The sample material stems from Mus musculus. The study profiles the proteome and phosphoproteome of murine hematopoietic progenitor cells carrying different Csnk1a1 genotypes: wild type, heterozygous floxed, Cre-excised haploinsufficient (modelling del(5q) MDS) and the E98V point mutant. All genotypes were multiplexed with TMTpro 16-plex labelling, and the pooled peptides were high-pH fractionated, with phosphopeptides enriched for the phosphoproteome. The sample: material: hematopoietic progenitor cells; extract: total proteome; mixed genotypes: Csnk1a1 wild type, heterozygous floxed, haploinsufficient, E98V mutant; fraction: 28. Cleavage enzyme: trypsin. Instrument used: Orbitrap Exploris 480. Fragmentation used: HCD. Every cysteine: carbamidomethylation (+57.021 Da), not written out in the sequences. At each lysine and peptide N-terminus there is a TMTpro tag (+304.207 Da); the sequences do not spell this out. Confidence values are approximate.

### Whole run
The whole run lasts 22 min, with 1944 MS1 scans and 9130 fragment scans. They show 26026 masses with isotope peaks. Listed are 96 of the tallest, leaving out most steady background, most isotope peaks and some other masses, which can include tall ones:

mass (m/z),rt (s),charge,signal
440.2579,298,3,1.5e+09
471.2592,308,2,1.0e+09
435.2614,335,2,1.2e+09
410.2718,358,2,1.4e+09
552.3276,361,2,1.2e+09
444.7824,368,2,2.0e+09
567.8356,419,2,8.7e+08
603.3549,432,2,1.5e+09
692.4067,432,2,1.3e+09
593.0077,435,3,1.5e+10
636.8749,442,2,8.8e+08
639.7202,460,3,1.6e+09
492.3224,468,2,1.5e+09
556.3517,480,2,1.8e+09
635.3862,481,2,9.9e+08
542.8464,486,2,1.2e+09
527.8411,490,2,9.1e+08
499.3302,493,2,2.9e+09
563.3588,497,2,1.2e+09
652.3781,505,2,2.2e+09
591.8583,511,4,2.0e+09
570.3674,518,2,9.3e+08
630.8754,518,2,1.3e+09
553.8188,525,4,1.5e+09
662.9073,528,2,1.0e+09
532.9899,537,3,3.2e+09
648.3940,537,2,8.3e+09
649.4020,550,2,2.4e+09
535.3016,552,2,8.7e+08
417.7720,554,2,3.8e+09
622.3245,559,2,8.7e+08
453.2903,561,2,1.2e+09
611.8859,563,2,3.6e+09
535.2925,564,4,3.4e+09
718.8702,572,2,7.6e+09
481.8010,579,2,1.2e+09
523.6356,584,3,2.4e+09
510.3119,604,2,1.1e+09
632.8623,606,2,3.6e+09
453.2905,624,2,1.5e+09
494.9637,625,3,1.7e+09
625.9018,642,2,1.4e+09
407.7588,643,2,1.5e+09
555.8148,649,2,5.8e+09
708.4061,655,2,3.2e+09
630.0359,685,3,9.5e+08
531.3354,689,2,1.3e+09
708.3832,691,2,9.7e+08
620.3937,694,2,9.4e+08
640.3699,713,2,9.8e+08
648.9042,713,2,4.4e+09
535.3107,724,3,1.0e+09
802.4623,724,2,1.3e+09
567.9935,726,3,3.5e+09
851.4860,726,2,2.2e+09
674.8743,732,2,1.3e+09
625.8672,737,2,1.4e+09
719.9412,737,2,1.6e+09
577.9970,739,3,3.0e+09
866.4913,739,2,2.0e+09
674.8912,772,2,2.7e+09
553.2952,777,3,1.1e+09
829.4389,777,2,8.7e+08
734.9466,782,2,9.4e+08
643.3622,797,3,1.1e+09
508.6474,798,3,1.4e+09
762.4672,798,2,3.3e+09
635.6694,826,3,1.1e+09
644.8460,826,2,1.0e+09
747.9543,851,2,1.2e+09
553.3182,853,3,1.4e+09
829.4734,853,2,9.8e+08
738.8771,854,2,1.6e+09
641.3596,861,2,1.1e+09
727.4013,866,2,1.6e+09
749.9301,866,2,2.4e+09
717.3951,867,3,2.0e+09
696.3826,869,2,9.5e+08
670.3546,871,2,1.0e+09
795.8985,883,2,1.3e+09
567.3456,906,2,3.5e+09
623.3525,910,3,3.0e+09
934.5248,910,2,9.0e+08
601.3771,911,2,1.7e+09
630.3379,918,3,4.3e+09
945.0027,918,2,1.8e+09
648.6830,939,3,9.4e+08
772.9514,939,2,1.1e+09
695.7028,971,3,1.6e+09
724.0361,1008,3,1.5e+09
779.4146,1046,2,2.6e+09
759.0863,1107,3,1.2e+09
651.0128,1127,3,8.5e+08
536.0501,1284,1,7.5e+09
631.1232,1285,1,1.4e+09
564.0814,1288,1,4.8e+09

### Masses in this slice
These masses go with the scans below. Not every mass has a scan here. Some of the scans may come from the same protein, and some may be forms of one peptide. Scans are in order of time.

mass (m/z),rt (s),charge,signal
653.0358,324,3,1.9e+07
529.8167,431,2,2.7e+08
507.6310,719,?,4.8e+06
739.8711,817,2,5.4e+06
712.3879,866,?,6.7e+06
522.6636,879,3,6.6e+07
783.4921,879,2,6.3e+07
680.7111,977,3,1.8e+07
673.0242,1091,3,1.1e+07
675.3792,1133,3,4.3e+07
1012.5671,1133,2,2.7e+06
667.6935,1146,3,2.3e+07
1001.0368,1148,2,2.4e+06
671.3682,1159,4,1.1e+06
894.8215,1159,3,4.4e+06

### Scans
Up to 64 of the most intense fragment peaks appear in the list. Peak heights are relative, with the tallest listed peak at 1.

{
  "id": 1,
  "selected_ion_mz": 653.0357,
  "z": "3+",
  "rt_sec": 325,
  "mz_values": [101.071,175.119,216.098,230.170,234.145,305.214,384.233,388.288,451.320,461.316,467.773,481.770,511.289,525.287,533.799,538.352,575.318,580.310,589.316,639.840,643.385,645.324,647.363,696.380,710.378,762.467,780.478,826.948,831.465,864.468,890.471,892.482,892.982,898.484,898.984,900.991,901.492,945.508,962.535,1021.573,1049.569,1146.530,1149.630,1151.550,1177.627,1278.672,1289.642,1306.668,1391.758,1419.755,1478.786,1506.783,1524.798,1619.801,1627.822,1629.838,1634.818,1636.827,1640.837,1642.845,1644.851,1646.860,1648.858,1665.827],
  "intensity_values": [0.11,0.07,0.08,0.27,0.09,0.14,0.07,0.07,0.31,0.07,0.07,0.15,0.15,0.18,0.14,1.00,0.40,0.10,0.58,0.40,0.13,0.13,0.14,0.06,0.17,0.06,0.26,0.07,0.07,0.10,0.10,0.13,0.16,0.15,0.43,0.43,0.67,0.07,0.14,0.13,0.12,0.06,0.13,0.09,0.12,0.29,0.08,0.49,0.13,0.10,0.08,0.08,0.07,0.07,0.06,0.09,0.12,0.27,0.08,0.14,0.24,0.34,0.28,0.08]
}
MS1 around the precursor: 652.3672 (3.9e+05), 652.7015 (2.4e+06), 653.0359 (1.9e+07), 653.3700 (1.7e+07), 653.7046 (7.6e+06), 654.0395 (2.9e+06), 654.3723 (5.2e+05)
ID: RAQTSNSQEISK (very high, 99%)
Protein: Sp110 nuclear body protein (Sp110, Q8BVK9)
Annotation:
m/z 101.07: imm. Q
m/z 305.21: whole tag
m/z 451.32: y1
m/z 461.32: b1
m/z 481.77: b6^2
m/z 525.29: b7^2
m/z 538.35: y2
m/z 580.31: b8-H2O^2
m/z 589.32: b8^2
m/z 643.39: b3-NH3
m/z 645.32: b9-NH3^2
m/z 647.36: precursor-NH3^3
m/z 710.38: b10^2
m/z 762.47: y4-H2O
m/z 780.48: y4
m/z 831.47: b5-NH3
m/z 945.51: b6-NH3
m/z 962.54: b6
m/z 1021.57: a7
m/z 1049.57: b7
m/z 1149.63: a8
m/z 1177.63: b8
m/z 1278.67: a9
m/z 1289.64: b9-NH3
m/z 1306.67: b9
m/z 1391.76: a10
m/z 1419.76: b10
m/z 1478.79: y11-H2O
m/z 1506.78: b11

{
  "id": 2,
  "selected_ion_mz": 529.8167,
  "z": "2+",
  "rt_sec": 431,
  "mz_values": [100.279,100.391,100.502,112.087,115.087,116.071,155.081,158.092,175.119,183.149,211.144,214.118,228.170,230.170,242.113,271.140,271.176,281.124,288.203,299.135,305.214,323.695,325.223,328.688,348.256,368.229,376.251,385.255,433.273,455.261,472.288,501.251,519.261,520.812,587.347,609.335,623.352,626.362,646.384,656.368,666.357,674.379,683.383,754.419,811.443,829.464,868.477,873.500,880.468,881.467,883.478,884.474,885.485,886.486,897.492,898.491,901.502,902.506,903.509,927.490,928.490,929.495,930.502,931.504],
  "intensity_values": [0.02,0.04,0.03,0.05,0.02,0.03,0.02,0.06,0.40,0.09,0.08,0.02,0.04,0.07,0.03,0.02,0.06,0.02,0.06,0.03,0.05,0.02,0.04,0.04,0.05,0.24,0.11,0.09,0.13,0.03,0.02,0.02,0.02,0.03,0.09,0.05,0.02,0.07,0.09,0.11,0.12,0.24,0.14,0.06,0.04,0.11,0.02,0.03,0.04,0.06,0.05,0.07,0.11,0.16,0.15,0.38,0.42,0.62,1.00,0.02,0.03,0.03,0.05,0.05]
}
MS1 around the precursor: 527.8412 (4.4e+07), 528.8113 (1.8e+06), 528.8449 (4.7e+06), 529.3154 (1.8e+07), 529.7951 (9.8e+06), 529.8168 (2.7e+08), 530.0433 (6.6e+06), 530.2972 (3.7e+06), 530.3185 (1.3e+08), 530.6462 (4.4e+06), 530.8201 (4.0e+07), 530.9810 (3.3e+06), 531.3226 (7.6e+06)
ID: AGPGSPLR (very high, 99%)
Protein: Tyrosine-protein phosphatase non-receptor type 6 (Ptpn6, P29351)
Annotation:
m/z 112.09: imm. R-NH3
m/z 158.09: y1-NH3
m/z 175.12: y1
m/z 242.11: internal PGS
m/z 271.18: y2-NH3
m/z 288.20: y2
m/z 299.14: internal GPGS
m/z 305.21: whole tag
m/z 348.26: a1
m/z 368.23: y3-NH3
m/z 376.25: b1
m/z 385.26: y3
m/z 433.27: b2
m/z 455.26: y4-NH3
m/z 472.29: y4
m/z 520.81: precursor-H2O^2
m/z 587.35: b4
m/z 609.34: y6-NH3
m/z 626.36: y6
m/z 646.38: a5
m/z 656.37: b5-H2O
m/z 666.36: y7-NH3
m/z 674.38: b5
m/z 683.38: y7

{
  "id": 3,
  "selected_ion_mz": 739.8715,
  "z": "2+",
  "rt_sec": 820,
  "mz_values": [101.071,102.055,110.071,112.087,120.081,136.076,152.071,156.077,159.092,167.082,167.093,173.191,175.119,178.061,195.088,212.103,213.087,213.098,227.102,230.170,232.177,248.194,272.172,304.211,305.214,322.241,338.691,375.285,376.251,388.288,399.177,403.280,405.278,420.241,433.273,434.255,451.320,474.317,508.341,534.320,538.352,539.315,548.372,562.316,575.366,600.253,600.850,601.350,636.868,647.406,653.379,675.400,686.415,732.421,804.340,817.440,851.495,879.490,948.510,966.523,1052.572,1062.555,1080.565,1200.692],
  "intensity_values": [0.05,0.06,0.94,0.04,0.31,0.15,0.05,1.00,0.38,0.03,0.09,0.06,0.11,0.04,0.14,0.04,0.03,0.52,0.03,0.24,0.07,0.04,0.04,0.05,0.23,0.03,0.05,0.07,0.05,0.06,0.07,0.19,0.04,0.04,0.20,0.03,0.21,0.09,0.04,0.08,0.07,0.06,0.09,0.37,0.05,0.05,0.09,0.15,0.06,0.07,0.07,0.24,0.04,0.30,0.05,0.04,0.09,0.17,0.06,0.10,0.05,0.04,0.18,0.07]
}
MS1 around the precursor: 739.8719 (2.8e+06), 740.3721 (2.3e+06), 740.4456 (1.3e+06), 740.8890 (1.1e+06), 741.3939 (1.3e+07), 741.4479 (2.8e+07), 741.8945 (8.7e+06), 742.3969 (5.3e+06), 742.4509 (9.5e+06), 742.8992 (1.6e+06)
ID: QEIGFSNWGH (very high, 99%)
Protein: Mid1-interacting protein 1 (Mid1ip1, Q9CQ20)
Annotation:
m/z 101.07: imm. Q
m/z 102.06: imm. E
m/z 110.07: imm. H
m/z 120.08: imm. F
m/z 156.08: y1
m/z 159.09: imm. W
m/z 195.09: y2-H2O
m/z 213.10: y2
m/z 305.21: whole tag
m/z 399.18: y3
m/z 405.28: a1
m/z 433.27: b1
m/z 534.32: a2
m/z 562.32: b2
m/z 600.25: y5
m/z 647.41: a3
m/z 675.40: b3
m/z 732.42: b4
m/z 804.34: y7
m/z 851.50: a5
m/z 879.49: b5
m/z 948.51: b6-H2O
m/z 966.52: b6
m/z 1052.57: a7
m/z 1062.56: b7-H2O
m/z 1080.57: b7

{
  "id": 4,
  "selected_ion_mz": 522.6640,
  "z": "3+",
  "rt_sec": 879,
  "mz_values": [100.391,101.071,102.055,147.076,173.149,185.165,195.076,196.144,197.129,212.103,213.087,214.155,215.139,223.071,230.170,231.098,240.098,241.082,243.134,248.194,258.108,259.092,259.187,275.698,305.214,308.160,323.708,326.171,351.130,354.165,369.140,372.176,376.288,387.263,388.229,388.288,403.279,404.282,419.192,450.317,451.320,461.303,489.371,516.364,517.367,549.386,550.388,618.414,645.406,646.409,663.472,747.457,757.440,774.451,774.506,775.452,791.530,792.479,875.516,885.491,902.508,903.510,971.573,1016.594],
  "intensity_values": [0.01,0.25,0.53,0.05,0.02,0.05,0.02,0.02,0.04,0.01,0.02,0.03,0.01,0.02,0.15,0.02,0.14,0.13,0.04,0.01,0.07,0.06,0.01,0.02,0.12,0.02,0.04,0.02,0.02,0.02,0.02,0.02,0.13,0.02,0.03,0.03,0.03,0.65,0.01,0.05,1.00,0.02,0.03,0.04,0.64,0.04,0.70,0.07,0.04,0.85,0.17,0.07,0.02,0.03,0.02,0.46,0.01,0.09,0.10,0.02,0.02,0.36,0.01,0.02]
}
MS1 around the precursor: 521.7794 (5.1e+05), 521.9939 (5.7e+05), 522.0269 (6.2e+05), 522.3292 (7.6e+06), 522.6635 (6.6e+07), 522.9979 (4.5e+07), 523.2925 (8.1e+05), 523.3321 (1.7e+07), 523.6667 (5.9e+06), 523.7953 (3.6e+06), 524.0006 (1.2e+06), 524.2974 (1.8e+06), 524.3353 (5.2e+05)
ID: VLEEQLVK (very high, 99%)
Protein: Alpha-(1,6)-fucosyltransferase (Fut8, Q9WTS2)
Annotation:
m/z 101.07: imm. Q
m/z 102.06: imm. E
m/z 215.14: internal LE-CO
m/z 231.10: internal EE-CO
m/z 240.10: internal EQ-H2O
m/z 241.08: internal EE-H2O
m/z 243.13: internal LE
m/z 258.11: internal EQ
m/z 259.09: internal EE
m/z 275.70: y2^2
m/z 305.21: whole tag
m/z 354.17: internal LEE-H2O
m/z 372.18: internal LEE
m/z 376.29: a1
m/z 404.28: b1
m/z 451.32: y1
m/z 489.37: a2
m/z 517.37: b2
m/z 550.39: y2
m/z 618.41: a3
m/z 646.41: b3
m/z 663.47: y3
m/z 747.46: a4
m/z 757.44: b4-H2O
m/z 774.51: y4-NH3
m/z 775.45: b4
m/z 791.53: y4
m/z 875.52: a5
m/z 903.51: b5
m/z 1016.59: b6

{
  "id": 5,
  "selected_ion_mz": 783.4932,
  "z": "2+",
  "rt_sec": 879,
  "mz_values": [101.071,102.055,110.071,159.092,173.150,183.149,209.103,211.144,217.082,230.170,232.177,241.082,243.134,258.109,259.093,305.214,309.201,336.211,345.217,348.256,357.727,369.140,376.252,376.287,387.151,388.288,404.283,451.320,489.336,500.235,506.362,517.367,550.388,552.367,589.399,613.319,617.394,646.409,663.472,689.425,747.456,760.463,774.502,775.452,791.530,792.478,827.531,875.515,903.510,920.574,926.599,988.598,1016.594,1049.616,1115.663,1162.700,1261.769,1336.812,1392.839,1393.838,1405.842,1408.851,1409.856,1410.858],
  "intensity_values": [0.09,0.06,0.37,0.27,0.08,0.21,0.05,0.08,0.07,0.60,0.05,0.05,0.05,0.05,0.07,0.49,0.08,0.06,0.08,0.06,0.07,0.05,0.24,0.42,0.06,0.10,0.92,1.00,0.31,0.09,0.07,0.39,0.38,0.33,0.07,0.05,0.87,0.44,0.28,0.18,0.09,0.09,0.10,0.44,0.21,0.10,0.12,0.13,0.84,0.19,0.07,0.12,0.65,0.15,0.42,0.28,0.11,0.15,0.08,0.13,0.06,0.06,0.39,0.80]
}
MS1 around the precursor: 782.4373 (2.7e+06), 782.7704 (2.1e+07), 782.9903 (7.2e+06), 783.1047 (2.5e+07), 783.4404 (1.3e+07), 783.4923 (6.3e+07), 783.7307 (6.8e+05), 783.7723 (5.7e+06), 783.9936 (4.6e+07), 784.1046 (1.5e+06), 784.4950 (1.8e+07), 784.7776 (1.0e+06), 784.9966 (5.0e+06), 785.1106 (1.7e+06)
The same neutral mass as scan 4, in a different charge state and at about the same time. Recurring here: scan 4's b3, b4, b5, b6, y1, y2, y3 and y4.
ID: VLEEQLVK (very high, 99%)
Protein: Alpha-(1,6)-fucosyltransferase (Fut8, Q9WTS2)
Annotation:
m/z 101.07: imm. Q
m/z 102.06: imm. E
m/z 241.08: internal EE-H2O
m/z 243.13: internal LE
m/z 258.11: internal EQ
m/z 259.09: internal EE
m/z 305.21: whole tag
m/z 369.14: internal EEQ-H2O
m/z 376.29: a1
m/z 387.15: internal EEQ
m/z 404.28: b1
m/z 451.32: y1
m/z 500.24: internal LEEQ
m/z 517.37: b2
m/z 550.39: y2
m/z 646.41: b3
m/z 663.47: y3
m/z 747.46: a4
m/z 774.50: y4-NH3
m/z 775.45: b4
m/z 791.53: y4
m/z 875.52: a5
m/z 903.51: b5
m/z 920.57: y5
m/z 988.60: a6
m/z 1016.59: b6
m/z 1049.62: y6
m/z 1115.66: b7
m/z 1162.70: y7

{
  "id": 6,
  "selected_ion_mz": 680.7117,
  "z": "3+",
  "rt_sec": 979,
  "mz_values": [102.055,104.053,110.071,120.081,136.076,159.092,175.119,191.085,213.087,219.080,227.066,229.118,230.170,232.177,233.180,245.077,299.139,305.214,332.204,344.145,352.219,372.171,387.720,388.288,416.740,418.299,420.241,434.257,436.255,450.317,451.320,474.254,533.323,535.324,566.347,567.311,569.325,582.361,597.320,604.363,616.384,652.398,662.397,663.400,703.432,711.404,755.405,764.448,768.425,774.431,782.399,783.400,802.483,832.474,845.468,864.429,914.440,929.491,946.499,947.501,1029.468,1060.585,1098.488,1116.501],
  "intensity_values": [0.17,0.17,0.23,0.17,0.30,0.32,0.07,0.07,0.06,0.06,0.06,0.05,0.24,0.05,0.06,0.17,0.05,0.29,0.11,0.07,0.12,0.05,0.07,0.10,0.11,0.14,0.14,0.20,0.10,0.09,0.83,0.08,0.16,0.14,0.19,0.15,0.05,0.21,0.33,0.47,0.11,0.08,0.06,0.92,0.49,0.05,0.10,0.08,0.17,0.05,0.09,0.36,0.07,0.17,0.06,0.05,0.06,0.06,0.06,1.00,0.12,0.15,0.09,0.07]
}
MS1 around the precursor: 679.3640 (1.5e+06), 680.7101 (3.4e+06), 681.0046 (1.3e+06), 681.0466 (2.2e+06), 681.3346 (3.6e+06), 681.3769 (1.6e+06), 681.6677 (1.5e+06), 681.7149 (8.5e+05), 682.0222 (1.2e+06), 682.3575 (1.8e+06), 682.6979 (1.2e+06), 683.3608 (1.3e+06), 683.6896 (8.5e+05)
ID: LDAVEDLM(+15.99)AVPDK (very high, 99%)
Protein: DNA mismatch repair protein Msh6 (Msh6, P54276)
Annotation:
m/z 102.06: imm. E
m/z 104.05: imm. M
m/z 191.09: internal M(+15.99)A-CO
m/z 213.09: internal PD
m/z 219.08: internal M(+15.99)A
m/z 227.07: internal ED-H2O
m/z 229.12: internal VE
m/z 245.08: internal ED
m/z 305.21: whole tag
m/z 332.20: y3^2
m/z 344.15: internal VED
m/z 418.30: b1
m/z 451.32: y1
m/z 533.32: b2
m/z 566.35: y2
m/z 604.36: b3
m/z 663.40: y3
m/z 703.43: b4
m/z 832.47: b5
m/z 929.49: b6-H2O
m/z 947.50: b6
m/z 1060.59: b7

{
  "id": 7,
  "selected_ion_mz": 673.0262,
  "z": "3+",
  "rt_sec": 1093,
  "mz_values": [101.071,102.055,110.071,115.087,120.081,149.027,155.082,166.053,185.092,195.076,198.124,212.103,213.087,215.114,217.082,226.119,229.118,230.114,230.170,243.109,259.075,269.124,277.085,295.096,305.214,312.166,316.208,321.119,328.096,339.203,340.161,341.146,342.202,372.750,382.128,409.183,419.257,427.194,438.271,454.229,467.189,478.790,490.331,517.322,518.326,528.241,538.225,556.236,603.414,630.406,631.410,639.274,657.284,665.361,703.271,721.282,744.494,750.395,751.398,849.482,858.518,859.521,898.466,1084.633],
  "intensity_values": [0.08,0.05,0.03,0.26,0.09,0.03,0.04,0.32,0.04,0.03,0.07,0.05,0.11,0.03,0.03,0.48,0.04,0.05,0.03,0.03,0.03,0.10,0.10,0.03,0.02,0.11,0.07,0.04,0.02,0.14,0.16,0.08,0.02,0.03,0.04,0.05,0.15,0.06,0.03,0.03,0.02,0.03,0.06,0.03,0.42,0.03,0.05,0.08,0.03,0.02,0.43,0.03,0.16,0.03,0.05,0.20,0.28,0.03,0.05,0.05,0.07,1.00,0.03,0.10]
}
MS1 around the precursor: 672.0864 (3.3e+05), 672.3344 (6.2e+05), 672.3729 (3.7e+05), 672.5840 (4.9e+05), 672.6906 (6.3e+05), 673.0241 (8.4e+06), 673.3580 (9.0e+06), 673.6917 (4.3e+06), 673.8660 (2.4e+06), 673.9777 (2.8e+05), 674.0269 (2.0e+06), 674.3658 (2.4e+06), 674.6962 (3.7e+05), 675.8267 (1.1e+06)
ID: NVLLDPQLVPGGGASEM(+15.99) (very high, 99%)
Protein: T-complex protein 1 subunit gamma (Cct3, P80318)
Annotation:
m/z 101.07: imm. Q
m/z 102.06: imm. E
m/z 155.08: internal PG
m/z 166.05: y1
m/z 185.09: internal DP-CO
m/z 198.12: internal PQ-CO
m/z 212.10: internal PGG
m/z 213.09: internal DP
m/z 217.08: internal SE
m/z 226.12: internal PQ
m/z 229.12: internal LD
m/z 243.11: internal GGGA
m/z 269.12: internal PGGG
m/z 277.09: y2-H2O
m/z 295.10: y2
m/z 305.21: whole tag
m/z 339.20: internal PQL
m/z 340.16: internal PGGGA
m/z 341.15: internal DPQ
m/z 342.20: internal LLD
m/z 382.13: y3
m/z 419.26: b1
m/z 427.19: internal PGGGAS
m/z 438.27: internal PQLV
m/z 454.23: internal LDPQ
m/z 490.33: a2
m/z 518.33: b2
m/z 603.41: a3
m/z 631.41: b3
m/z 657.28: y8-CH4SO
m/z 703.27: y8-H2O
m/z 721.28: y8
m/z 744.49: b4
m/z 859.52: b5
m/z 1084.63: b7

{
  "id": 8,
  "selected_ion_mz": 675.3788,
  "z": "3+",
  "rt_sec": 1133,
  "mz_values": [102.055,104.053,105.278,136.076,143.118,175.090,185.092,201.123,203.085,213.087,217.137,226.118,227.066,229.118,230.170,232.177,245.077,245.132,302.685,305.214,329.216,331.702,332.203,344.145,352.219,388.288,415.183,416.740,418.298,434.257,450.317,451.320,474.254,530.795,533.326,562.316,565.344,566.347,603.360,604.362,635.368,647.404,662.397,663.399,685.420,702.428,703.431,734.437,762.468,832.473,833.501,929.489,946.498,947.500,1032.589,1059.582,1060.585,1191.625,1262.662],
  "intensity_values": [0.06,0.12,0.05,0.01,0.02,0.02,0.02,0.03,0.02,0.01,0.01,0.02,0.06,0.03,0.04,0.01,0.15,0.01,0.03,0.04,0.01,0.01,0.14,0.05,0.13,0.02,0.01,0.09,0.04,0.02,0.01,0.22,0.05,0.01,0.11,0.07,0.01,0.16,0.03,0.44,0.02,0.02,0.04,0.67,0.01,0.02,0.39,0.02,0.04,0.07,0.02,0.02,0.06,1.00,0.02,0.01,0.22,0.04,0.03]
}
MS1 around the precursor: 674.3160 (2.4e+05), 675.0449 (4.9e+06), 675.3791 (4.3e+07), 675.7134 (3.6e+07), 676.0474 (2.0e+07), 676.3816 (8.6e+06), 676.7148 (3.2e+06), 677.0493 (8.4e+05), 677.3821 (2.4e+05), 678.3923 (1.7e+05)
Relative to scan 6, this peptide measures about 16.00 Da lighter. The peaks in common include that scan's b4, b5, b6, b7, y1, y2, y3 and y3^2.
ID: LDAVEDLMAVPDK (very high, 99%)
Protein: DNA mismatch repair protein Msh6 (Msh6, P54276)
Annotation:
m/z 102.06: imm. E
m/z 104.05: imm. M
m/z 175.09: internal MA-CO
m/z 185.09: internal PD-CO
m/z 201.12: internal VE-CO
m/z 203.09: internal MA
m/z 213.09: internal PD
m/z 217.14: internal LM-CO
m/z 227.07: internal ED-H2O
m/z 229.12: internal VE
m/z 245.08: internal ED
m/z 245.13: internal LM
m/z 305.21: whole tag
m/z 332.20: y3^2
m/z 344.15: internal VED
m/z 415.18: internal DAVE
m/z 418.30: b1
m/z 451.32: y1
m/z 533.33: b2
m/z 566.35: y2
m/z 604.36: b3
m/z 663.40: y3
m/z 685.42: b4-H2O
m/z 703.43: b4
m/z 762.47: y4
m/z 832.47: b5
m/z 833.50: y5
m/z 929.49: b6-H2O
m/z 947.50: b6
m/z 1032.59: a7
m/z 1060.59: b7
m/z 1191.63: b8
m/z 1262.66: b9

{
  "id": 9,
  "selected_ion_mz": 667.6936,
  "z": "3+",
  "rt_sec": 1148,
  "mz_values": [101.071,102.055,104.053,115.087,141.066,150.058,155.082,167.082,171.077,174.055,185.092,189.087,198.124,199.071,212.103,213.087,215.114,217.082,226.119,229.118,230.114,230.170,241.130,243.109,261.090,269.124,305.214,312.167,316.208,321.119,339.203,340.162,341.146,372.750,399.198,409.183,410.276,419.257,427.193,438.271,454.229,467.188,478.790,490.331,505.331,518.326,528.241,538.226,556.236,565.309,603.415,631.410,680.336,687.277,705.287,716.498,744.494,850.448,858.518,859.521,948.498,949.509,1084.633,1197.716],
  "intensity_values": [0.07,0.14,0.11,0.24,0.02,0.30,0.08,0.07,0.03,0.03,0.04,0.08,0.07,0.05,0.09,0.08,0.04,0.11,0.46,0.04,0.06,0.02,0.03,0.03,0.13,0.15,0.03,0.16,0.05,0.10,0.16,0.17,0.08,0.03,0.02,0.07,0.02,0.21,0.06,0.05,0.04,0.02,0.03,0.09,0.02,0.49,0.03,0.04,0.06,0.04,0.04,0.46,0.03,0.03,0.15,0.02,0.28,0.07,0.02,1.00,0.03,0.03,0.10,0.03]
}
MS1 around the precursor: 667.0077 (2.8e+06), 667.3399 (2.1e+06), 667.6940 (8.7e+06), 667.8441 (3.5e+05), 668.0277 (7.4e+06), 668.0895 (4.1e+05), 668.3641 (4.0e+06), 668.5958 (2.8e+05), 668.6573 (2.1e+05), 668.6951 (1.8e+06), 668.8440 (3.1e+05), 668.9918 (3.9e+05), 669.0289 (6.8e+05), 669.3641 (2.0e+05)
Compared with scan 7, the neutral mass is about 16.00 Da lighter. Recurring here: scan 7's b1, b2, b3, b4, b5 and b7. Moved by the same mass: scan 7's y1 to 150.06, y8 to 705.29.
ID: NVLLDPQLVPGGGASEM (very high, 99%)
Protein: T-complex protein 1 subunit gamma (Cct3, P80318)
Annotation:
m/z 101.07: imm. Q
m/z 102.06: imm. E
m/z 104.05: imm. M
m/z 150.06: y1
m/z 155.08: internal PG
m/z 185.09: internal DP-CO
m/z 189.09: internal SE-CO
m/z 198.12: internal PQ-CO
m/z 199.07: internal SE-H2O
m/z 212.10: internal PGG
m/z 213.09: internal DP
m/z 217.08: internal SE
m/z 226.12: internal PQ
m/z 229.12: internal LD
m/z 243.11: internal GGGA
m/z 261.09: y2-H2O
m/z 269.12: internal PGGG
m/z 305.21: whole tag
m/z 339.20: internal PQL
m/z 340.16: internal PGGGA
m/z 341.15: internal DPQ
m/z 419.26: b1
m/z 427.19: internal PGGGAS
m/z 438.27: internal PQLV
m/z 454.23: internal LDPQ
m/z 490.33: a2
m/z 518.33: b2
m/z 603.42: a3
m/z 631.41: b3
m/z 687.28: y8-H2O
m/z 705.29: y8
m/z 716.50: a4
m/z 744.49: b4
m/z 859.52: b5
m/z 1084.63: b7
m/z 1197.72: b8

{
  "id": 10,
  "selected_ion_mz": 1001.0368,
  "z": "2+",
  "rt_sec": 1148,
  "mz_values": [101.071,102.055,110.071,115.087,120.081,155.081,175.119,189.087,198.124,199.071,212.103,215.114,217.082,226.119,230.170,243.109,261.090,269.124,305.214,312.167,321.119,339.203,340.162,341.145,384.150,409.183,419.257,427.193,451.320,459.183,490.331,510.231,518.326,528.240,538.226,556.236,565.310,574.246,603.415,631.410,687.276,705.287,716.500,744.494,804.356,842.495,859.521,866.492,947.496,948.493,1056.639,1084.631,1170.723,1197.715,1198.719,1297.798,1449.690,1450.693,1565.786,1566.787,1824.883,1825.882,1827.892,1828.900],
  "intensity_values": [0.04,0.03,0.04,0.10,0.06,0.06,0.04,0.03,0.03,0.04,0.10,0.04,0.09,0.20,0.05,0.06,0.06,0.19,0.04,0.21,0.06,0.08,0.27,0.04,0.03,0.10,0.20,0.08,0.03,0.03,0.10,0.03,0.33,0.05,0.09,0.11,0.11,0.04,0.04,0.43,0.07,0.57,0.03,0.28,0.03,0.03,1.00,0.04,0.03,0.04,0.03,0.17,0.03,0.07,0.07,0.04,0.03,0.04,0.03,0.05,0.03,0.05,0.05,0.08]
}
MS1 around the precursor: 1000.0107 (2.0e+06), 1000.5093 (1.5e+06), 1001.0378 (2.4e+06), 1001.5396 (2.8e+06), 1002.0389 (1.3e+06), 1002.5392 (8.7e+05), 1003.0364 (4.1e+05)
Same neutral mass as scan 9, at another charge and at about the same time. The peaks in common include scan 9's b1, b2, b3, b4, b5, b7, b8 and y8.
ID: NVLLDPQLVPGGGASEM (very high, 99%)
Protein: T-complex protein 1 subunit gamma (Cct3, P80318)
Annotation:
m/z 101.07: imm. Q
m/z 102.06: imm. E
m/z 155.08: internal PG
m/z 189.09: internal SE-CO
m/z 198.12: internal PQ-CO
m/z 199.07: internal SE-H2O
m/z 212.10: internal PGG
m/z 217.08: internal SE
m/z 226.12: internal PQ
m/z 243.11: internal GGGA
m/z 261.09: y2-H2O
m/z 269.12: internal PGGG
m/z 305.21: whole tag
m/z 339.20: internal PQL
m/z 340.16: internal PGGGA
m/z 341.15: internal DPQ
m/z 419.26: b1
m/z 427.19: internal PGGGAS
m/z 490.33: a2
m/z 518.33: b2
m/z 603.42: a3
m/z 631.41: b3
m/z 687.28: y8-H2O
m/z 705.29: y8
m/z 716.50: a4
m/z 744.49: b4
m/z 804.36: y9
m/z 842.50: b5-NH3
m/z 859.52: b5
m/z 1056.64: a7
m/z 1084.63: b7
m/z 1197.72: b8
m/z 1198.72: b8+i
m/z 1565.79: y16-NH3
m/z 1566.79: y16-NH3+i

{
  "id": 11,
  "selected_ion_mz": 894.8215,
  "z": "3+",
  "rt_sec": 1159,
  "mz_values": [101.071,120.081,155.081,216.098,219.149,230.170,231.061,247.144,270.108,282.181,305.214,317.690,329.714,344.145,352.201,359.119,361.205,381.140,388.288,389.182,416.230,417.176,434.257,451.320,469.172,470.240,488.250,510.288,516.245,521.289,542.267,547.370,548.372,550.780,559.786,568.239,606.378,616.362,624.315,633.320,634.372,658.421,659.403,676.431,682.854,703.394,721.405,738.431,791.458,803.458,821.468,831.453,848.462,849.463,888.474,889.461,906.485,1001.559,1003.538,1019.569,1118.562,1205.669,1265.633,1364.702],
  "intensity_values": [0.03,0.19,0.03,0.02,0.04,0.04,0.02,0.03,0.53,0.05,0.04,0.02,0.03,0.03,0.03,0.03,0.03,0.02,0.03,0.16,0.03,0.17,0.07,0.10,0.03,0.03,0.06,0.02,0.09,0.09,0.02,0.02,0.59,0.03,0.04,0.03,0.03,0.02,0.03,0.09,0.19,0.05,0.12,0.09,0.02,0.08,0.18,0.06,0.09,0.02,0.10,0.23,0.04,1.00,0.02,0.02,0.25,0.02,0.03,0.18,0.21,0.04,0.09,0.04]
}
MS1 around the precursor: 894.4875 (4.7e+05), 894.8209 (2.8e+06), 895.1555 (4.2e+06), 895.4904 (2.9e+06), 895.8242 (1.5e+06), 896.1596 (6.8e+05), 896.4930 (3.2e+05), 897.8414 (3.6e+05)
ID: ESLSQPGDFVLSVLN(+0.98)DQPK (very high, 99%)
Protein: Tyrosine-protein phosphatase non-receptor type 6 (Ptpn6, P29351)
Annotation:
m/z 101.07: imm. Q
m/z 120.08: imm. F
m/z 155.08: internal PG
m/z 216.10: internal SQ
m/z 219.15: internal FV-CO
m/z 231.06: internal N(+0.98)D
m/z 247.14: internal FV
m/z 270.11: internal PGD
m/z 305.21: whole tag
m/z 344.15: internal LN(+0.98)D
m/z 359.12: internal N(+0.98)DQ
m/z 417.18: internal PGDF
m/z 434.26: b1
m/z 451.32: y1
m/z 510.29: y6^2
m/z 516.25: internal PGDFV
m/z 521.29: b2
m/z 548.37: y2
m/z 606.38: a3
m/z 616.36: b3-H2O
m/z 634.37: b3
m/z 658.42: y3-H2O
m/z 659.40: y3-NH3
m/z 676.43: y3
m/z 703.39: b4-H2O
m/z 721.41: b4
m/z 791.46: y4
m/z 821.47: a5
m/z 831.45: b5-H2O
m/z 849.46: b5
m/z 888.47: y5-H2O
m/z 889.46: y5-NH3
m/z 906.49: y5
m/z 1001.56: y6-H2O
m/z 1003.54: b7
m/z 1019.57: y6
m/z 1118.56: b8
m/z 1205.67: y8
m/z 1265.63: b9
m/z 1364.70: b10

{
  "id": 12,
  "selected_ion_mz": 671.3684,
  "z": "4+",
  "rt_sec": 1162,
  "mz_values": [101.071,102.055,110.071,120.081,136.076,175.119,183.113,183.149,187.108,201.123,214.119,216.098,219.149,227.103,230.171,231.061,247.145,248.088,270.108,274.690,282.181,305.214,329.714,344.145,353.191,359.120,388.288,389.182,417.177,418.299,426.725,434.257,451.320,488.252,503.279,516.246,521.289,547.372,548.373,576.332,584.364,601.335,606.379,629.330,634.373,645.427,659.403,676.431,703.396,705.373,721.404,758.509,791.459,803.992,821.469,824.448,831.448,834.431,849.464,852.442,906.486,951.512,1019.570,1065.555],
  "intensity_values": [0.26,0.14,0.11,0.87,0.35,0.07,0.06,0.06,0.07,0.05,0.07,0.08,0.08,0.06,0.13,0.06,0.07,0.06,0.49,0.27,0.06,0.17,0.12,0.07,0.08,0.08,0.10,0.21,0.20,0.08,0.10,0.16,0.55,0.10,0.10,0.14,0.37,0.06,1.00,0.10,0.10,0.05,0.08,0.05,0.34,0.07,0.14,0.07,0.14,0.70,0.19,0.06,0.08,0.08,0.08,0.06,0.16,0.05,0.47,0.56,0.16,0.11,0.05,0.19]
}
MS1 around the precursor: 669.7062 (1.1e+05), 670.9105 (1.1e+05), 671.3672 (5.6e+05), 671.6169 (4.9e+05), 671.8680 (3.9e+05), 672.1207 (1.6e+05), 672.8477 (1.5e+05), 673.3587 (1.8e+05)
The same neutral mass as scan 11, in a different charge state and at about the same time. The peaks in common include that scan's b4, b5, y1, y2, y3, y4, y5 and y6.
ID: ESLSQPGDFVLSVLN(+0.98)DQPK (very high, 99%)
Protein: Tyrosine-protein phosphatase non-receptor type 6 (Ptpn6, P29351)
Annotation:
m/z 101.07: imm. Q
m/z 102.06: imm. E
m/z 120.08: imm. F
m/z 183.11: internal SL-H2O
m/z 187.11: internal SV
m/z 201.12: internal SL
m/z 216.10: internal SQ
m/z 219.15: internal FV-CO
m/z 231.06: internal N(+0.98)D
m/z 247.15: internal FV
m/z 270.11: internal PGD
m/z 274.69: y2^2
m/z 305.21: whole tag
m/z 344.15: internal LN(+0.98)D
m/z 359.12: internal N(+0.98)DQ
m/z 417.18: internal PGDF
m/z 434.26: b1
m/z 451.32: y1
m/z 503.28: b2-H2O
m/z 516.25: internal PGDFV
m/z 521.29: b2
m/z 548.37: y2
m/z 606.38: a3
m/z 629.33: internal PGDFVL
m/z 634.37: b3
m/z 659.40: y3-NH3
m/z 676.43: y3
m/z 703.40: b4-H2O
m/z 721.40: b4
m/z 791.46: y4
m/z 821.47: a5
m/z 831.45: b5-H2O
m/z 849.46: b5
m/z 906.49: y5
m/z 1019.57: y6

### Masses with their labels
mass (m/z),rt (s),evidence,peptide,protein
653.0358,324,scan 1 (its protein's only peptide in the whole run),RAQTSNSQEISK,Sp110 (rests on one peptide)
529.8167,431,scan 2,AGPGSPLR,Ptpn6
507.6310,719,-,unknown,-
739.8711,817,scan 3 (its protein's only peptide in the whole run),QEIGFSNWGH,Mid1ip1 (rests on one peptide)
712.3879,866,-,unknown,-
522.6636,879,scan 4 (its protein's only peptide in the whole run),VLEEQLVK,Fut8 (rests on one peptide)
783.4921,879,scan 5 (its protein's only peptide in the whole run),VLEEQLVK,Fut8 (rests on one peptide)
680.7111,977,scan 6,LDAVEDLM(+15.99)AVPDK,Msh6
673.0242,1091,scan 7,NVLLDPQLVPGGGASEM(+15.99),Cct3
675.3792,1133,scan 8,LDAVEDLMAVPDK,Msh6
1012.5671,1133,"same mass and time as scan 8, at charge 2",LDAVEDLMAVPDK,Msh6
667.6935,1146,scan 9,NVLLDPQLVPGGGASEM,Cct3
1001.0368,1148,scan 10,NVLLDPQLVPGGGASEM,Cct3
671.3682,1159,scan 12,ESLSQPGDFVLSVLN(+0.98)DQPK,Ptpn6
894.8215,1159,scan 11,ESLSQPGDFVLSVLN(+0.98)DQPK,Ptpn6

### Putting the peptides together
- Scans 2, 11 and 12: 2 peptides of Tyrosine-protein phosphatase non-receptor type 6 (Ptpn6, P29351). These scans cover residues 137-163 of its 595 residues.